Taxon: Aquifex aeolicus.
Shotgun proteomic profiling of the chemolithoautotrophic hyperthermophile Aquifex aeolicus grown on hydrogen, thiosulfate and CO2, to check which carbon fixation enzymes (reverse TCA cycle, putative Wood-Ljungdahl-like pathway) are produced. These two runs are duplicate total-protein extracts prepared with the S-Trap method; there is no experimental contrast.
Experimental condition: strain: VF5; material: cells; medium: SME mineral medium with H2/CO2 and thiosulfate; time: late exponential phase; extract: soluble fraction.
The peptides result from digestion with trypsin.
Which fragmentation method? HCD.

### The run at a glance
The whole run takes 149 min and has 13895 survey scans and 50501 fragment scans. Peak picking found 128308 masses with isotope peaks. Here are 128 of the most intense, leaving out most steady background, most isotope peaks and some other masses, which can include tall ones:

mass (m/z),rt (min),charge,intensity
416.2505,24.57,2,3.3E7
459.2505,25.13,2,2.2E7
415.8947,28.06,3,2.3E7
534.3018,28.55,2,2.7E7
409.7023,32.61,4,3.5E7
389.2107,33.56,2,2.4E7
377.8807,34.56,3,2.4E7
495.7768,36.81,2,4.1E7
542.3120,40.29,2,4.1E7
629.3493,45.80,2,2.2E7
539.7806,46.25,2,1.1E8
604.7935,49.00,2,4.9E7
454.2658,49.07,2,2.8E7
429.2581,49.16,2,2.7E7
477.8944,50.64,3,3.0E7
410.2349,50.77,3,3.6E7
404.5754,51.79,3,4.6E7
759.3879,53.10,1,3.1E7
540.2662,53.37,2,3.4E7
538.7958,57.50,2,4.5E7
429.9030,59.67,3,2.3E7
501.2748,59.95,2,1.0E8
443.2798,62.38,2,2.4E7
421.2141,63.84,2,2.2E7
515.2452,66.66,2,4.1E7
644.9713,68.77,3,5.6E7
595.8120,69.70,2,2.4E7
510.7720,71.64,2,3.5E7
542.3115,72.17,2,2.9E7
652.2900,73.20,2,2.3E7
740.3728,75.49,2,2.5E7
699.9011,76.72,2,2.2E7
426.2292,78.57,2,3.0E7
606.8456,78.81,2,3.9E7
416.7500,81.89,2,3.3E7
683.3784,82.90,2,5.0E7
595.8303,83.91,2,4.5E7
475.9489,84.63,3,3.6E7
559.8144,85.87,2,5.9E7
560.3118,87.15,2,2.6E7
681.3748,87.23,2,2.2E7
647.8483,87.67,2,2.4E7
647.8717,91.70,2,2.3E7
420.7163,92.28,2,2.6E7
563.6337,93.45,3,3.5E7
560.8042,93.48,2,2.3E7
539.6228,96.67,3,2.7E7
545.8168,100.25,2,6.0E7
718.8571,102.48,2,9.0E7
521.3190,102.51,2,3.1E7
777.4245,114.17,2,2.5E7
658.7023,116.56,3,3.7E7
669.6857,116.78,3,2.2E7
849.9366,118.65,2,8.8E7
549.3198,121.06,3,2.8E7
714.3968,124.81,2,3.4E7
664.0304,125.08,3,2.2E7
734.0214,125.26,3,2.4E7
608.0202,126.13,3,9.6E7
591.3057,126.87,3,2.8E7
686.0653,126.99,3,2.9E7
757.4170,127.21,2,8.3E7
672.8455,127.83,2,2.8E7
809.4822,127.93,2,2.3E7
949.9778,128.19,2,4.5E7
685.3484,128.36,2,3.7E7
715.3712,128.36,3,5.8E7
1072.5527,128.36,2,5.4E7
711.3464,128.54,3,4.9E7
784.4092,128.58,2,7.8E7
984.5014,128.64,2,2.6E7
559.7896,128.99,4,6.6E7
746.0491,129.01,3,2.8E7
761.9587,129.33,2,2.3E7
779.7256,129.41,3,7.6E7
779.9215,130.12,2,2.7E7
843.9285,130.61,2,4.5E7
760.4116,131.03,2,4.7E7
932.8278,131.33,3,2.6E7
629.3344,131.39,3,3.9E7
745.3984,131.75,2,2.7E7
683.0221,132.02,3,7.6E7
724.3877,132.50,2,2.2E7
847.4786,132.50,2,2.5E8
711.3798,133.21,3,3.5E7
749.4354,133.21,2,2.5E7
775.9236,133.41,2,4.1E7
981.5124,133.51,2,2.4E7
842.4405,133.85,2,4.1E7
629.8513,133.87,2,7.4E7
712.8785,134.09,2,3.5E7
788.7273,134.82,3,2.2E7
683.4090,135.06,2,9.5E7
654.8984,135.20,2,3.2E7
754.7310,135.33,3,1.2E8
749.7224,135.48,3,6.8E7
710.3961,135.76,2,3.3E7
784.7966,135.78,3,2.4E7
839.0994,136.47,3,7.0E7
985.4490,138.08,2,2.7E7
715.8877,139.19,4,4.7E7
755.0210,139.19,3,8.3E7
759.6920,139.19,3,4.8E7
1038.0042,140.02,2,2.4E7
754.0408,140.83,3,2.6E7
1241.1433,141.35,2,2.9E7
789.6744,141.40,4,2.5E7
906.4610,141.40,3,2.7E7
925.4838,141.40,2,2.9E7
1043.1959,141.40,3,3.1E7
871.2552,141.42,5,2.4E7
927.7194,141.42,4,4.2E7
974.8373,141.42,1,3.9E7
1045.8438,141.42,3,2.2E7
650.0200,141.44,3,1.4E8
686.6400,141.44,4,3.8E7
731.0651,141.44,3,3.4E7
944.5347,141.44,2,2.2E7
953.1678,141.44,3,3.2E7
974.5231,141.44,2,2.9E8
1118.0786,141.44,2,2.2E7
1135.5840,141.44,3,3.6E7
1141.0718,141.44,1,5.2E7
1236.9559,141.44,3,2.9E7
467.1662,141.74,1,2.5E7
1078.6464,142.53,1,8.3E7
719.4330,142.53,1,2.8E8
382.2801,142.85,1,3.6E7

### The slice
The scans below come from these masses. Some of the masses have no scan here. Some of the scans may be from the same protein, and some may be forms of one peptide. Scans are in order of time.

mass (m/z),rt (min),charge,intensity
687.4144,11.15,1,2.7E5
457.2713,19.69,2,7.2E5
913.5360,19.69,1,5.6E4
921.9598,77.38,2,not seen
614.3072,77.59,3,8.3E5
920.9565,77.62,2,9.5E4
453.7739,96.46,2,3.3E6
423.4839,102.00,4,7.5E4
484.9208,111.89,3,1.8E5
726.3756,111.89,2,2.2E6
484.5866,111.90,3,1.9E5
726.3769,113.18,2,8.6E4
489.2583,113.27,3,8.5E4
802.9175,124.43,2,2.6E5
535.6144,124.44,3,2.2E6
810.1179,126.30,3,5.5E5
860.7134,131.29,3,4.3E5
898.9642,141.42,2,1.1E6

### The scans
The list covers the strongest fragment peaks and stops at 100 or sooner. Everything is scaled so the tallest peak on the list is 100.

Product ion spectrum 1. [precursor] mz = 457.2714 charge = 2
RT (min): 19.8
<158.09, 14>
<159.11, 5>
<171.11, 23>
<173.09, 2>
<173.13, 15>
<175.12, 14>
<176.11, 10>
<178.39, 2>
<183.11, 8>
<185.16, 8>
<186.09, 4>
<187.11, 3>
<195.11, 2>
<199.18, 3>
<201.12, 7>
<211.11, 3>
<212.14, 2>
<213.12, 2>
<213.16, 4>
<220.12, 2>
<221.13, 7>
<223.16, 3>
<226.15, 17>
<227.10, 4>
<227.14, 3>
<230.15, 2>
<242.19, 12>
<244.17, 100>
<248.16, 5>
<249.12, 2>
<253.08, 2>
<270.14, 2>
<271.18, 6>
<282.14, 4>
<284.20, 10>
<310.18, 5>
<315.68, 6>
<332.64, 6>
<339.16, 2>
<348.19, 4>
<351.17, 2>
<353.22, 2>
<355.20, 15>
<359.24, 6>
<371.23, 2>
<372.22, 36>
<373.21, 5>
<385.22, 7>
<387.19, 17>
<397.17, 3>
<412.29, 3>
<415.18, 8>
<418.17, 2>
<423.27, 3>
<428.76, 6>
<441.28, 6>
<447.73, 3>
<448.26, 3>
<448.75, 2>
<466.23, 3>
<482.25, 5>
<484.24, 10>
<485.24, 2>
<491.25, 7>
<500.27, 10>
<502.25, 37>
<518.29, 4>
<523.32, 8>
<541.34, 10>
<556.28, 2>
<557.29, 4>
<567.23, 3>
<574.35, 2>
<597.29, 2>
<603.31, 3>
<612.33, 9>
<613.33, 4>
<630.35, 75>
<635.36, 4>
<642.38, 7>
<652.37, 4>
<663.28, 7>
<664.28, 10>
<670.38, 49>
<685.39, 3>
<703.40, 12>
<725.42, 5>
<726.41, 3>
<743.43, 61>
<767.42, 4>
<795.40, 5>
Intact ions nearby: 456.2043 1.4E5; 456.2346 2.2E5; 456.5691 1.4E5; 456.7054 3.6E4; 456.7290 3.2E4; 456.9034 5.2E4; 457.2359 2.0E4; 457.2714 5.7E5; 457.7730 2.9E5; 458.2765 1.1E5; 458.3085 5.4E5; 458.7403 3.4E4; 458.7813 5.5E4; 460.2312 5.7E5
Possible identities:
  GLIKEEPK | 0.99
Peaks accounted for: b2 171.11, y2-H2O 226.15, internal EP 227.10, y2-NH3 227.14, internal IK 242.19, y2 244.17, b3 284.20, y5++ 315.68, internal IKE-H2O 353.22, y3-H2O 355.20, internal IKE 371.23, y6++ 372.22, y3 373.21, internal KEE 387.19, b4 412.29, y7++ 428.76, prec-H2O++ 448.26, y4-H2O 484.24, internal IKEE 500.27, y4 502.25, b5-H2O 523.32, y5-H2O 612.33, y5 630.35, a6 642.38, b6-H2O 652.37, b6 670.38, y6-H2O 725.42, y6 743.43, b7 767.42

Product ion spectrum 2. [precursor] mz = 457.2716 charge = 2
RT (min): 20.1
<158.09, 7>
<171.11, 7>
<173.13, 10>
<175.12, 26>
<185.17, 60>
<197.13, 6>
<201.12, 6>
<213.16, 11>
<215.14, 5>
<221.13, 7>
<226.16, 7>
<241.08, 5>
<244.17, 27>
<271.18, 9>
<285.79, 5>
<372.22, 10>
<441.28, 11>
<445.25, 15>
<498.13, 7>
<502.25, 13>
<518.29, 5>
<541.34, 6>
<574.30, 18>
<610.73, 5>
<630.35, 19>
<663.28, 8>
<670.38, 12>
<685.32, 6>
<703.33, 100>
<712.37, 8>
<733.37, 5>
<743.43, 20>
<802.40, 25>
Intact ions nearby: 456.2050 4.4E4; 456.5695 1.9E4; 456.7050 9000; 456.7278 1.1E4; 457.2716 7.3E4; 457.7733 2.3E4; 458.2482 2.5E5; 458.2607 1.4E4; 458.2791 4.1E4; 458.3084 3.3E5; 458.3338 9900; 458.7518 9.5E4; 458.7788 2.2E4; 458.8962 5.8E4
The same precursor as scan 1 and at about the same time. The peaks in common include that scan's b2, b6, y2, y4, y5, y6 and y6++.
Possible identities:
  GLIKEEPK | 0.99
Peaks accounted for: b2 171.11, y2-H2O 226.16, y2 244.17, b5++ 271.18, y6++ 372.22, y4 502.25, b5 541.34, y5 630.35, b6 670.38, y6 743.43

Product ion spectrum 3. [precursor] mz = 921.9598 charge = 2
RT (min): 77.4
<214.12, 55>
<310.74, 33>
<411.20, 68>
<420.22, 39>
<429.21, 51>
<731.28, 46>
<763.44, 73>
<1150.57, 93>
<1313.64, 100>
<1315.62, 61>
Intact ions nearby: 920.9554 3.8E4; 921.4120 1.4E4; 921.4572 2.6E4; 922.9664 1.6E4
Possible identities:
  VNNTVYDTGNPKDYLK selected as M+2 | 0.90
Peaks accounted for: b2 214.12, b4-H2O 411.20, b4 429.21, y6 763.44, y10 1150.57, y11 1313.64

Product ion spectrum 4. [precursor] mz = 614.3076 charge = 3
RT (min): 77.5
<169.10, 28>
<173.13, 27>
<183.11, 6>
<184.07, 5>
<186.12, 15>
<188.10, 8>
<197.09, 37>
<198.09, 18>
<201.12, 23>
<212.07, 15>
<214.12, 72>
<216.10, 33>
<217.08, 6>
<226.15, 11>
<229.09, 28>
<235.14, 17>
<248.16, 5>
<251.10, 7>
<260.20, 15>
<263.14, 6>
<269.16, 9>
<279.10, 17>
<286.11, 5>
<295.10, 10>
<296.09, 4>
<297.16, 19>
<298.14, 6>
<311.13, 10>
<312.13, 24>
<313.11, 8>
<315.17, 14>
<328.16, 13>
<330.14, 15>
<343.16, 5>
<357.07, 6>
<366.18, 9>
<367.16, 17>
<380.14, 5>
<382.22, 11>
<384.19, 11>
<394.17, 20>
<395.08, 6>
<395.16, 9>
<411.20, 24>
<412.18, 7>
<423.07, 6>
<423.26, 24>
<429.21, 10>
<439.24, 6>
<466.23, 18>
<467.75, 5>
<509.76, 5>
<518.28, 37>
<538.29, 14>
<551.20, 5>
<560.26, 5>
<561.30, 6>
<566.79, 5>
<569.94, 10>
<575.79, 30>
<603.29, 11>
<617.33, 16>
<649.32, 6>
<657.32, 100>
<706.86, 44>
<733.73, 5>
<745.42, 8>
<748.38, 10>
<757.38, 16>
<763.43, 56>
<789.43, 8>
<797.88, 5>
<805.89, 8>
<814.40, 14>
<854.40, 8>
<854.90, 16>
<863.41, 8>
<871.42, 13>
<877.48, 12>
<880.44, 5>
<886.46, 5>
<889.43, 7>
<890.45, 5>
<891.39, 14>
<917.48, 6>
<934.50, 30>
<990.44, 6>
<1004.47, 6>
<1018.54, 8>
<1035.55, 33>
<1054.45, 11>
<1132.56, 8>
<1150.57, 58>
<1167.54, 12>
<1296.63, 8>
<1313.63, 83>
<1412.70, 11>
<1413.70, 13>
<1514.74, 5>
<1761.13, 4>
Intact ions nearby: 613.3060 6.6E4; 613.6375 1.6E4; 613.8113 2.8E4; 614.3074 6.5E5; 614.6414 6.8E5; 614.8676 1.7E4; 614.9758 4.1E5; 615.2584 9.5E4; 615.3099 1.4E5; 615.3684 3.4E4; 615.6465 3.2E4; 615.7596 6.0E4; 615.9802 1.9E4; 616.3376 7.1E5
Possible identities:
  VNNTVYDTGNPKDYLK | 0.99
Peaks accounted for: internal TV-CO 173.13, internal TV-H2O 183.11, a2 186.12, internal NT-CO 188.10, b2-NH3 197.09, internal NT-H2O 198.09, internal TV 201.12, b2 214.12, internal NT 216.10, internal DT 217.08, internal PK 226.15, internal NN 229.09, internal VY-CO 235.14, internal YD-CO 251.10, y2 260.20, internal VY 263.14, internal YD 279.10, internal NTV-H2O 297.16, b3-NH3 311.13, internal NNT-H2O 312.13, internal NTV 315.17, b3 328.16, internal NNT 330.14, internal YDT 380.14, y6++ 382.22, b4-H2O 411.20, b4-NH3 412.18, y3 423.26, b4 429.21, y7++ 439.24, y8++ 467.75, y9-NH3++ 509.76, y9++ 518.28, y4 538.29, y10-H2O++ 566.79, y10++ 575.79, internal PKDYL 617.33, y11++ 657.32, y12++ 706.86, y6-H2O 745.42, y13-H2O++ 748.38, y13++ 757.38, y6 763.43, y14-NH3++ 805.89, y14++ 814.40, y15++ 871.42, y7 877.48, y8-NH3 917.48, y8 934.50, y9 1035.55, y10-H2O 1132.56, y10 1150.57, y11 1313.63, y12 1412.70, y12 13C 1413.70

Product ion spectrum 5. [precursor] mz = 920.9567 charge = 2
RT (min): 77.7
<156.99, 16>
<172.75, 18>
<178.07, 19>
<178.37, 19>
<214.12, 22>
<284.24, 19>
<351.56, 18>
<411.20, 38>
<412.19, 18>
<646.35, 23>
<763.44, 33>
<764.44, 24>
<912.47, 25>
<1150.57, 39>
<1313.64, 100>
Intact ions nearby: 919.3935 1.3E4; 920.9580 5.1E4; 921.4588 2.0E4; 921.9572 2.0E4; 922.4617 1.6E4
The same neutral mass as scan 4, at another charge and at about the same time. The peaks in common include that scan's b2, y6, y10 and y11.
Possible identities:
  VNNTVYDTGNPKDYLK | 0.90
Peaks accounted for: b2 214.12, b4-H2O 411.20, b4-NH3 412.19, y6 763.44, y10 1150.57, y11 1313.64

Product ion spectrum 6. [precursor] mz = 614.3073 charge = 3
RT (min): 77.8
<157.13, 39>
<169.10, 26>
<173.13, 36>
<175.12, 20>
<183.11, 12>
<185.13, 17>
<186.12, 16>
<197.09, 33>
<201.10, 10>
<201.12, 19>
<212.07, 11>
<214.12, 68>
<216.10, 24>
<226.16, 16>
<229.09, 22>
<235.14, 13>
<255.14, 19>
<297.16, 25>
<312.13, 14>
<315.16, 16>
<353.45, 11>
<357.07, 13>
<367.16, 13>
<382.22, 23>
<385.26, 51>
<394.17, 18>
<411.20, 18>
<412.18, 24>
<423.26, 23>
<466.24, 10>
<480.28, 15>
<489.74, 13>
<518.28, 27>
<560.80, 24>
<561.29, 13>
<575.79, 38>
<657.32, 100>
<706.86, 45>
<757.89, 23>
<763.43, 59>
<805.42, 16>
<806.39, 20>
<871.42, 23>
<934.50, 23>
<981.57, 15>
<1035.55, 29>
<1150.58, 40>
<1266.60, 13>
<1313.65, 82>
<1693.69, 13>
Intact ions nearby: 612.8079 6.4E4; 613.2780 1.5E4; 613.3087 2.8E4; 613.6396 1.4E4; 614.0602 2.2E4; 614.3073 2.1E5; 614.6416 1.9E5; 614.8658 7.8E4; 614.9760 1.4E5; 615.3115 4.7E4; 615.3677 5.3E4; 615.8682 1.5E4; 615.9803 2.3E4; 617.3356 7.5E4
The same precursor as scan 4 and at about the same time. Shared peaks include scan 4's y8, y9, y9++, y10, y10++, y11++, y12++ and y15++.
Possible identities:
  VNNTVYDTGNPKDYLK | 0.99
Peaks accounted for: internal TV-CO 173.13, internal TV-H2O 183.11, a2 186.12, b2-NH3 197.09, internal TV 201.12, b2 214.12, internal NT 216.10, internal PK 226.16, internal NN 229.09, internal NTV-H2O 297.16, internal NTV 315.16, y6++ 382.22, b4-H2O 411.20, b4-NH3 412.18, y3 423.26, y9++ 518.28, y10++ 575.79, y11++ 657.32, y12++ 706.86, y6 763.43, y15++ 871.42, y8 934.50, y9 1035.55, y10 1150.58

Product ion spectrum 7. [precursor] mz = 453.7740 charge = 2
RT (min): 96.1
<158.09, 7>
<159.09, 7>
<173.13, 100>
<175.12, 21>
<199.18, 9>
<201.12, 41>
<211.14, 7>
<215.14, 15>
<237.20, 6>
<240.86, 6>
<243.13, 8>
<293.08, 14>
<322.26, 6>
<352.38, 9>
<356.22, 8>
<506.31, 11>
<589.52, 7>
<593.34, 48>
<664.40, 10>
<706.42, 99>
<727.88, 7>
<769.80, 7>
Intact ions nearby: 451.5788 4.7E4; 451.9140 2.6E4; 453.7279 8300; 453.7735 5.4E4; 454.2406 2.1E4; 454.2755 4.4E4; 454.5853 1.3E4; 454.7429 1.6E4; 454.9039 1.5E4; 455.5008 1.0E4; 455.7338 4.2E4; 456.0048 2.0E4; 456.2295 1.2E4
Possible identities:
  TVISFALR | 0.99
Peaks accounted for: y1-NH3 158.09, a2 173.13, y1 175.12, b2 201.12, y4 506.31, y5 593.34, y6 706.42

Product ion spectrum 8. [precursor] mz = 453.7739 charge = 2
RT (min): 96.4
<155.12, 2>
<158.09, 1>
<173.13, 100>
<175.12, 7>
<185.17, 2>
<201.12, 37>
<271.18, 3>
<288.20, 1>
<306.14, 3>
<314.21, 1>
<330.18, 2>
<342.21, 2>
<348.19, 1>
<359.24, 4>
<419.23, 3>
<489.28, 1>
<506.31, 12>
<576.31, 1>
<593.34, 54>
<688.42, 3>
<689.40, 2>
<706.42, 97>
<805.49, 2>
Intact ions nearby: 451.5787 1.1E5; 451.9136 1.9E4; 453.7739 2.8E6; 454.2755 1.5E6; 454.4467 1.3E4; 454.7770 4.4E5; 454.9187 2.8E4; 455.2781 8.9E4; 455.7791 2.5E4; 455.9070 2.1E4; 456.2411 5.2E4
Same precursor as scan 7 and at about the same time. Shared peaks include that scan's b2, y1, y4, y5 and y6.
Possible identities:
  TVISFALR | 0.99
Peaks accounted for: y1-NH3 158.09, a2 173.13, y1 175.12, b2 201.12, y2-NH3 271.18, y2 288.20, internal SFA 306.14, b3 314.21, internal ISF-H2O 330.18, y3-NH3 342.21, internal ISF 348.19, y3 359.24, internal ISFA 419.23, y4-NH3 489.28, y4 506.31, y5-NH3 576.31, y5 593.34, y6-H2O 688.42, y6-NH3 689.40, y6 706.42, y7 805.49

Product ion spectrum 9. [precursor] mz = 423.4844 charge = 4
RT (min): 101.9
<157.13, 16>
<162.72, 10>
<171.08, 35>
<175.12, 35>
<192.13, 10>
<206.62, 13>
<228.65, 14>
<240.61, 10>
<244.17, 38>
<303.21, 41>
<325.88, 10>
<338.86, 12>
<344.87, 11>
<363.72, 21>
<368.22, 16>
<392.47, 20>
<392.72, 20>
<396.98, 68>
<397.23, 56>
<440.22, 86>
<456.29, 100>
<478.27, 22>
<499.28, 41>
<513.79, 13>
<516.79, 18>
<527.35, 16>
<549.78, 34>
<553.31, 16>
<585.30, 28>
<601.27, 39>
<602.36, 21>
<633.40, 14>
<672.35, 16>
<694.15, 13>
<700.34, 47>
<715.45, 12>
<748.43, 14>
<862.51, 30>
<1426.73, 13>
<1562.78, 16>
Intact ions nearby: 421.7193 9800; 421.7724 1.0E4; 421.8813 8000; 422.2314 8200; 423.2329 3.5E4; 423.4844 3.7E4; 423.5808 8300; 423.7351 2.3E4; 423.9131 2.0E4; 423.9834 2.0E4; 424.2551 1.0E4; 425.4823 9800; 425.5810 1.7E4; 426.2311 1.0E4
Possible identities: no reliable match

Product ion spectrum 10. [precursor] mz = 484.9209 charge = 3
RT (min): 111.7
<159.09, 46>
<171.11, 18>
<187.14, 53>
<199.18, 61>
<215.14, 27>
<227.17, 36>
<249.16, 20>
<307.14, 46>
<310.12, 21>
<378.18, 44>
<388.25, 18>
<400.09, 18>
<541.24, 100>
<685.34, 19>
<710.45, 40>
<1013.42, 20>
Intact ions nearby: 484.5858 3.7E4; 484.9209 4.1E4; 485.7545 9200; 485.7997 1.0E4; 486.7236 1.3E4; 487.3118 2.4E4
Possible identities:
  LLLEEEAIYAC(cam)K selected as M+1 | 0.90
Peaks accounted for: a2 199.18, b2 227.17, y2 307.14, y3 378.18, y4 541.24

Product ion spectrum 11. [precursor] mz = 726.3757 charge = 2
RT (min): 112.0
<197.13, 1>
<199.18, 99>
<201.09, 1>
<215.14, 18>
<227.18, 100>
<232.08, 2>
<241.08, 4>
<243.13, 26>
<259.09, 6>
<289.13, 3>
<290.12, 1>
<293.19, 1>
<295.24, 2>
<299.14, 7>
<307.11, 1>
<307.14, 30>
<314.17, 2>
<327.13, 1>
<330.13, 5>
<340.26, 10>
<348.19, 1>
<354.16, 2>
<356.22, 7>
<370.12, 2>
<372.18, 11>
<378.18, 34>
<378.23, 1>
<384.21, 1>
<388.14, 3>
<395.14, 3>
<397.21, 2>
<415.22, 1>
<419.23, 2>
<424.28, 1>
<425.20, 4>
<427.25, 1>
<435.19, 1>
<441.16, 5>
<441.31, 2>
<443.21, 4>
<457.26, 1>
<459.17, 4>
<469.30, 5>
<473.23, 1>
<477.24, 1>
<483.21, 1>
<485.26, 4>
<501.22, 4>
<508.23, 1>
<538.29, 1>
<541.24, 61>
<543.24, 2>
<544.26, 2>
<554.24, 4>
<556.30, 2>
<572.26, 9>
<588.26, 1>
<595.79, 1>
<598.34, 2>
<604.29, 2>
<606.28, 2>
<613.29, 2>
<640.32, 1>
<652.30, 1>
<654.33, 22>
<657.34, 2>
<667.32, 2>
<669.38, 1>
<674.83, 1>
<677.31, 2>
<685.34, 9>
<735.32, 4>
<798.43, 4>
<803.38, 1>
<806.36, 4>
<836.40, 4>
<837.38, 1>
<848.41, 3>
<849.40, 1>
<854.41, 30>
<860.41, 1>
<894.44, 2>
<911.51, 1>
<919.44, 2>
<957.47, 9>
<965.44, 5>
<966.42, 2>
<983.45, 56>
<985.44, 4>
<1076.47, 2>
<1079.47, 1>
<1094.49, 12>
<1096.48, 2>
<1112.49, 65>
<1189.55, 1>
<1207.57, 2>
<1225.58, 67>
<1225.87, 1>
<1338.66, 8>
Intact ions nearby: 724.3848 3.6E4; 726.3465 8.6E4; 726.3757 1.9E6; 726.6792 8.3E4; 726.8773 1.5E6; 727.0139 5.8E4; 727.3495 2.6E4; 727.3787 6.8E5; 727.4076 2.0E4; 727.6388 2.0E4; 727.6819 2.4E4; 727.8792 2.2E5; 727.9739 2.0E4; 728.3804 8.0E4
Possible identities:
  LLLEEEAIYAC(cam)K | 0.99
Peaks accounted for: a2 199.18, internal EA 201.09, internal LE-CO 215.14, b2 227.18, internal AC(cam) 232.08, internal EE-H2O 241.08, internal LE 243.13, internal EE 259.09, y2-H2O 289.13, y2-NH3 290.12, y2 307.14, internal EAI 314.17, internal EEA 330.13, b3 340.26, internal AIY 348.19, internal LEE-H2O 354.16, internal LLE 356.22, internal EEE-H2O 370.12, internal LEE 372.18, y3 378.18, internal EEE 388.14, internal YAC(cam) 395.14, internal AIYA 419.23, a4 441.31, internal EEAI 443.21, internal EEEA 459.17, b4 469.30, internal EAIY 477.24, internal LLEE 485.26, internal LEEE 501.22, y4 541.24, b5 598.34, y10-H2O++ 604.29, y10++ 613.29, y5 654.33, b7 798.43, y7-H2O 836.40, y7-NH3 837.38, y7 854.41, b8 911.51, y8-H2O 965.44, y8-NH3 966.42, y8 983.45, y9-H2O 1094.49, y9 1112.49, y10-H2O 1207.57, y10 1225.58, y11 1338.66

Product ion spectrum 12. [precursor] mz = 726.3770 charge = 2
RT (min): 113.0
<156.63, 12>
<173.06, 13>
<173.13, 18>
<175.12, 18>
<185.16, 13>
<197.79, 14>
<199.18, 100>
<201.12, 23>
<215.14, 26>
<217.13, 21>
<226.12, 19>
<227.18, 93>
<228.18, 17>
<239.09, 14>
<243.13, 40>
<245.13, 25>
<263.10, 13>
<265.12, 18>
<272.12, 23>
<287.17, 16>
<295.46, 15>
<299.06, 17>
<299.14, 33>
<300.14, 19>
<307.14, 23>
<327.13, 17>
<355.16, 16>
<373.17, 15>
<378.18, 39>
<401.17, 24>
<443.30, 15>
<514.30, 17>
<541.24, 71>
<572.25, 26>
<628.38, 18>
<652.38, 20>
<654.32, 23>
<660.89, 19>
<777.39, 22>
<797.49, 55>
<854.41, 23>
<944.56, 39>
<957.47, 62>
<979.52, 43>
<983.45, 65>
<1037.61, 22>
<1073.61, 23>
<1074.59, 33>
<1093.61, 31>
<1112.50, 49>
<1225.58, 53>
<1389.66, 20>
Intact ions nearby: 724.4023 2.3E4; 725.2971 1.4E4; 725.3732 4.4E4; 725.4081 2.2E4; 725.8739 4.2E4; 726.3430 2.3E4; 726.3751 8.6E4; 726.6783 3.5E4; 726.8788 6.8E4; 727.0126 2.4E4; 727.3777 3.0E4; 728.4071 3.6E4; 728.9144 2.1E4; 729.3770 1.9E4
Same precursor as scan 11. The peaks in common include that scan's y2, y3, y4, y5, y7, y8, y9 and y10.
Possible identities:
  LLLEEEAIYAC(cam)K | 0.99
Peaks accounted for: a2 199.18, b2 227.18, y2 307.14, y3 378.18, y4 541.24, y5 654.32, y7 854.41, y8 983.45, y9 1112.50, y10 1225.58

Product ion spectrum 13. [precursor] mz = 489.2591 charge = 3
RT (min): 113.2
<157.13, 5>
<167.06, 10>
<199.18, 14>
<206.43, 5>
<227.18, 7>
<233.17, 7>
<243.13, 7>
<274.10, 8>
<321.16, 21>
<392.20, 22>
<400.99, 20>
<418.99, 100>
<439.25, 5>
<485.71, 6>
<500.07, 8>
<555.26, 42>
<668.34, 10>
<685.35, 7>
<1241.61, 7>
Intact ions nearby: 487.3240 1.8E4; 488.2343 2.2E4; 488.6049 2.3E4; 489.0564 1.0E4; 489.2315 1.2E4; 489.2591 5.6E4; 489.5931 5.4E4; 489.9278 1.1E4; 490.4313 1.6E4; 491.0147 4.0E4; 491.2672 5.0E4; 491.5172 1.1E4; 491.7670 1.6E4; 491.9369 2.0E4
Possible identities:
  LLLEEEAIYAC(pam)K | 0.40
Peaks accounted for: a2 199.18, b2 227.18, y2 321.16, y3 392.20, y4 555.26, y5 668.34

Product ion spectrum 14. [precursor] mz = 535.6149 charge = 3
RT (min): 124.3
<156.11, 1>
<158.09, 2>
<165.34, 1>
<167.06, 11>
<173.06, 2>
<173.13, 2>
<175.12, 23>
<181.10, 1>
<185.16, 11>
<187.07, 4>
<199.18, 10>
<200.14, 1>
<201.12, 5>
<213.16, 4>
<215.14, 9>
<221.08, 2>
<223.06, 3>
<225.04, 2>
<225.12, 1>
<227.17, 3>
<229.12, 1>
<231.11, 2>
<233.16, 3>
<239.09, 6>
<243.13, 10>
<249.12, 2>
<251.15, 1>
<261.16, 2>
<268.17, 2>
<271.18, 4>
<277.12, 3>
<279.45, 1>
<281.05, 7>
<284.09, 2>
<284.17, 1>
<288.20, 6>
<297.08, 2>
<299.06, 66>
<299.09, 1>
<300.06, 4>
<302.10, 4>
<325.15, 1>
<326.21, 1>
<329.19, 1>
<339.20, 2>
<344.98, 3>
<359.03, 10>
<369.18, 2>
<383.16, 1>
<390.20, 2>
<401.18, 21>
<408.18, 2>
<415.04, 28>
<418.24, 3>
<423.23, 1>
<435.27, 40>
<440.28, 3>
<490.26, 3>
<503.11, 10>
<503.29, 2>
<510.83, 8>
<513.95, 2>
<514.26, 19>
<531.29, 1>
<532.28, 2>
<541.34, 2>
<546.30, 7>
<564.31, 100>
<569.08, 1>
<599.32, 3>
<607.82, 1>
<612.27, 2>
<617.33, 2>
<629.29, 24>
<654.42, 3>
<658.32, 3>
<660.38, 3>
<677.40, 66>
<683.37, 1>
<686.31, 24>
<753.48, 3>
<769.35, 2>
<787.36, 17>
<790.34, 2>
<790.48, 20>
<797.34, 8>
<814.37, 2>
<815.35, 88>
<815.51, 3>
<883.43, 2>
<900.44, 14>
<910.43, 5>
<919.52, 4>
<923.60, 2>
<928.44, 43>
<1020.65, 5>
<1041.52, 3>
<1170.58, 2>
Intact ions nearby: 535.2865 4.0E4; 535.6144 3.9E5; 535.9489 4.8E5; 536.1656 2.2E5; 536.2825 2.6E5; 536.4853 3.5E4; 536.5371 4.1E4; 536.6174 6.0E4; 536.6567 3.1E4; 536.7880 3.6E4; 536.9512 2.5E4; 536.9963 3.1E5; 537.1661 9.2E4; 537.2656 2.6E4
Possible identities:
  REDIN(deam)GELIEFIR | 0.80
  REDIN(deam)GELLEFLR | 0.20
Peaks accounted for, taking the likeliest candidate: y1-NH3 158.09, internal N(deam)G 173.06, y1 175.12, internal GE 187.07, internal LI-CO 199.18, internal DI-CO 201.12, internal EL-CO 215.14, internal EL-H2O 225.12, internal LI 227.17, internal DI 229.12, internal FI-CO 233.16, internal EL 243.13, b4-NH3++ 249.12, internal FI 261.16, y2-NH3 271.18, internal EF 277.12, internal N(deam)GE-H2O 284.09, y2 288.20, internal N(deam)GE 302.10, y5++ 339.20, internal IEF 390.20, b3 401.18, b7++ 408.18, y3-NH3 418.24, y3 435.27, b4 514.26, y4 564.31, b5-NH3 612.27, b5 629.29, a6 658.32, y5-NH3 660.38, y5 677.40, b6 686.31, a7 787.36, y6 790.48, b7-H2O 797.34, b7 815.35, a8 900.44, b8-H2O 910.43, y7 919.52, b8 928.44, b9 1041.52

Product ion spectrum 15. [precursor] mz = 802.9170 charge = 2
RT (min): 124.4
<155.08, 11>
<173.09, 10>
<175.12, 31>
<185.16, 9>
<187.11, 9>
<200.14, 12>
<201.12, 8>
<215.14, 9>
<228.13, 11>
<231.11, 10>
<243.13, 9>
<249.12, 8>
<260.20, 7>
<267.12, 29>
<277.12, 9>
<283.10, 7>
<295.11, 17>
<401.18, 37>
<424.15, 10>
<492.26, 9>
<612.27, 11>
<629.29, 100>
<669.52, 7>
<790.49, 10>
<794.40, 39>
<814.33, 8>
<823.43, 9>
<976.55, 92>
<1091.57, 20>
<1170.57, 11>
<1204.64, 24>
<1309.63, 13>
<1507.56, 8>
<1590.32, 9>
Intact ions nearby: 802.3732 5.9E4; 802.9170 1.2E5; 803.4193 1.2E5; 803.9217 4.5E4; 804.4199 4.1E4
Possible identities:
  REDIN(deam)GELIEFIR | 0.80
  REDIN(deam)GELLEFLR | 0.20
Peaks accounted for, taking the likeliest candidate: y1 175.12, internal EL-CO 215.14, internal EL 243.13, internal EF-CO 249.12, internal EF 277.12, b3 401.18, b5-NH3 612.27, b5 629.29, y6 790.49, prec-NH3++ 794.40, y8 976.55, y9 1091.57, b10 1170.57, y10 1204.64

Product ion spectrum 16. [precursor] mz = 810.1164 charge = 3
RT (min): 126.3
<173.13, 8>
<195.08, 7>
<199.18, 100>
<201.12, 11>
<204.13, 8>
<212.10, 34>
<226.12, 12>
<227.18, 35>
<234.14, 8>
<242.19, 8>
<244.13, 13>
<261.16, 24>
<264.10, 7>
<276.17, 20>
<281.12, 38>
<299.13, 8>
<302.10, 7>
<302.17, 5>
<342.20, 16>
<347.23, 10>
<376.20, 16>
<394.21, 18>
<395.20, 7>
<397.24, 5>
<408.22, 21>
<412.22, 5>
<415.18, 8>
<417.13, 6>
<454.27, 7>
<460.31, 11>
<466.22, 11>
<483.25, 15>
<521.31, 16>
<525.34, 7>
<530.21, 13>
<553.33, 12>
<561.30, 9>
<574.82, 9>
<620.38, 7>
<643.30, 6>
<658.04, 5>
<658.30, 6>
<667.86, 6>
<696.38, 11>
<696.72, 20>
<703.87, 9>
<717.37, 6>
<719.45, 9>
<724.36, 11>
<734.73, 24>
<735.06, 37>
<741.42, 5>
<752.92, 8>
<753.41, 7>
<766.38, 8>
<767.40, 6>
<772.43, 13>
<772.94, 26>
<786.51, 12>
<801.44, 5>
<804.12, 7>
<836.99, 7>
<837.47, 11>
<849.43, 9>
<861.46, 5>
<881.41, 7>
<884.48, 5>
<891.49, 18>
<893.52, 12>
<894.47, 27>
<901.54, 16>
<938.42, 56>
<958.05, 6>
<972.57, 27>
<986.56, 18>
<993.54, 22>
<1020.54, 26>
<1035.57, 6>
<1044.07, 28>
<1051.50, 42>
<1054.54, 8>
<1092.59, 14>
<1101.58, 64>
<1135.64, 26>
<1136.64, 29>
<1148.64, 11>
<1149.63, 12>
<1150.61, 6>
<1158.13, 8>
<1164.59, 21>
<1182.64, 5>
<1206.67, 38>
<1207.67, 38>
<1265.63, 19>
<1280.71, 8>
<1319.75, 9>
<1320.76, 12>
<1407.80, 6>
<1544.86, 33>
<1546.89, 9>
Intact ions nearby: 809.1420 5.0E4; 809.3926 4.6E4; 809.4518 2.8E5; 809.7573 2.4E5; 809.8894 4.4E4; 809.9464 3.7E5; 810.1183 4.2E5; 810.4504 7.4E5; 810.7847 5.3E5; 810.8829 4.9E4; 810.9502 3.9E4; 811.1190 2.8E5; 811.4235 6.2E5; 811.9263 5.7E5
Possible identities: no confident match
Seems to contain ions of: NPSIAYADGGLVILSK, 2+, precursor 809.45. Ions: b2 212.10, y2 234.14, b3 299.13, y3 347.23, b4 412.22, y4 460.31, b5 483.25, y8 786.51, y9 901.54, y10 972.57, y11 1135.64, y12 1206.67, y13 1319.75

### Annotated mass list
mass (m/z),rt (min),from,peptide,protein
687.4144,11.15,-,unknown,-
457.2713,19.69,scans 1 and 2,GLIKEEPK,galF
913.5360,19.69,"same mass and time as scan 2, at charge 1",GLIKEEPK,galF
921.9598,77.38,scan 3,VNNTVYDTGNPKDYLK selected as M+2,galF
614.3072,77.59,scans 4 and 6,VNNTVYDTGNPKDYLK,galF
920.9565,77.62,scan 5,VNNTVYDTGNPKDYLK,galF
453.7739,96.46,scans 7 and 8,TVISFALR,galF
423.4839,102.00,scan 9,unknown,-
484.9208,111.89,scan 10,LLLEEEAIYAC(cam)K selected as M+1,galF
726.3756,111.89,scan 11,LLLEEEAIYAC(cam)K,galF
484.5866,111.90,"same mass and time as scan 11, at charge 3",LLLEEEAIYAC(cam)K,galF
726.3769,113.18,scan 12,LLLEEEAIYAC(cam)K,galF
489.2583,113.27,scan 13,LLLEEEAIYAC(pam)K (only a guess),"galF, if the peptide is right"
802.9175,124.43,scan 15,REDIN(deam)GELIEFIR (I or L uncertain),galF
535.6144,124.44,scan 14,REDIN(deam)GELIEFIR (I or L uncertain),galF
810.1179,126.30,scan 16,unknown,-
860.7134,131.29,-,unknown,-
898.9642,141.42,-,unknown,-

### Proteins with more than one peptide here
- Scans 1, 2, 3, 4, 5, 6, 7, 8, 10, 11, 12, 14 and 15: 5 peptides of UTP--glucose-1-phosphate uridylyltransferase (galF, O67602). These scans cover residues 236-292 of its 297 residues. Scan 13 may belong here too.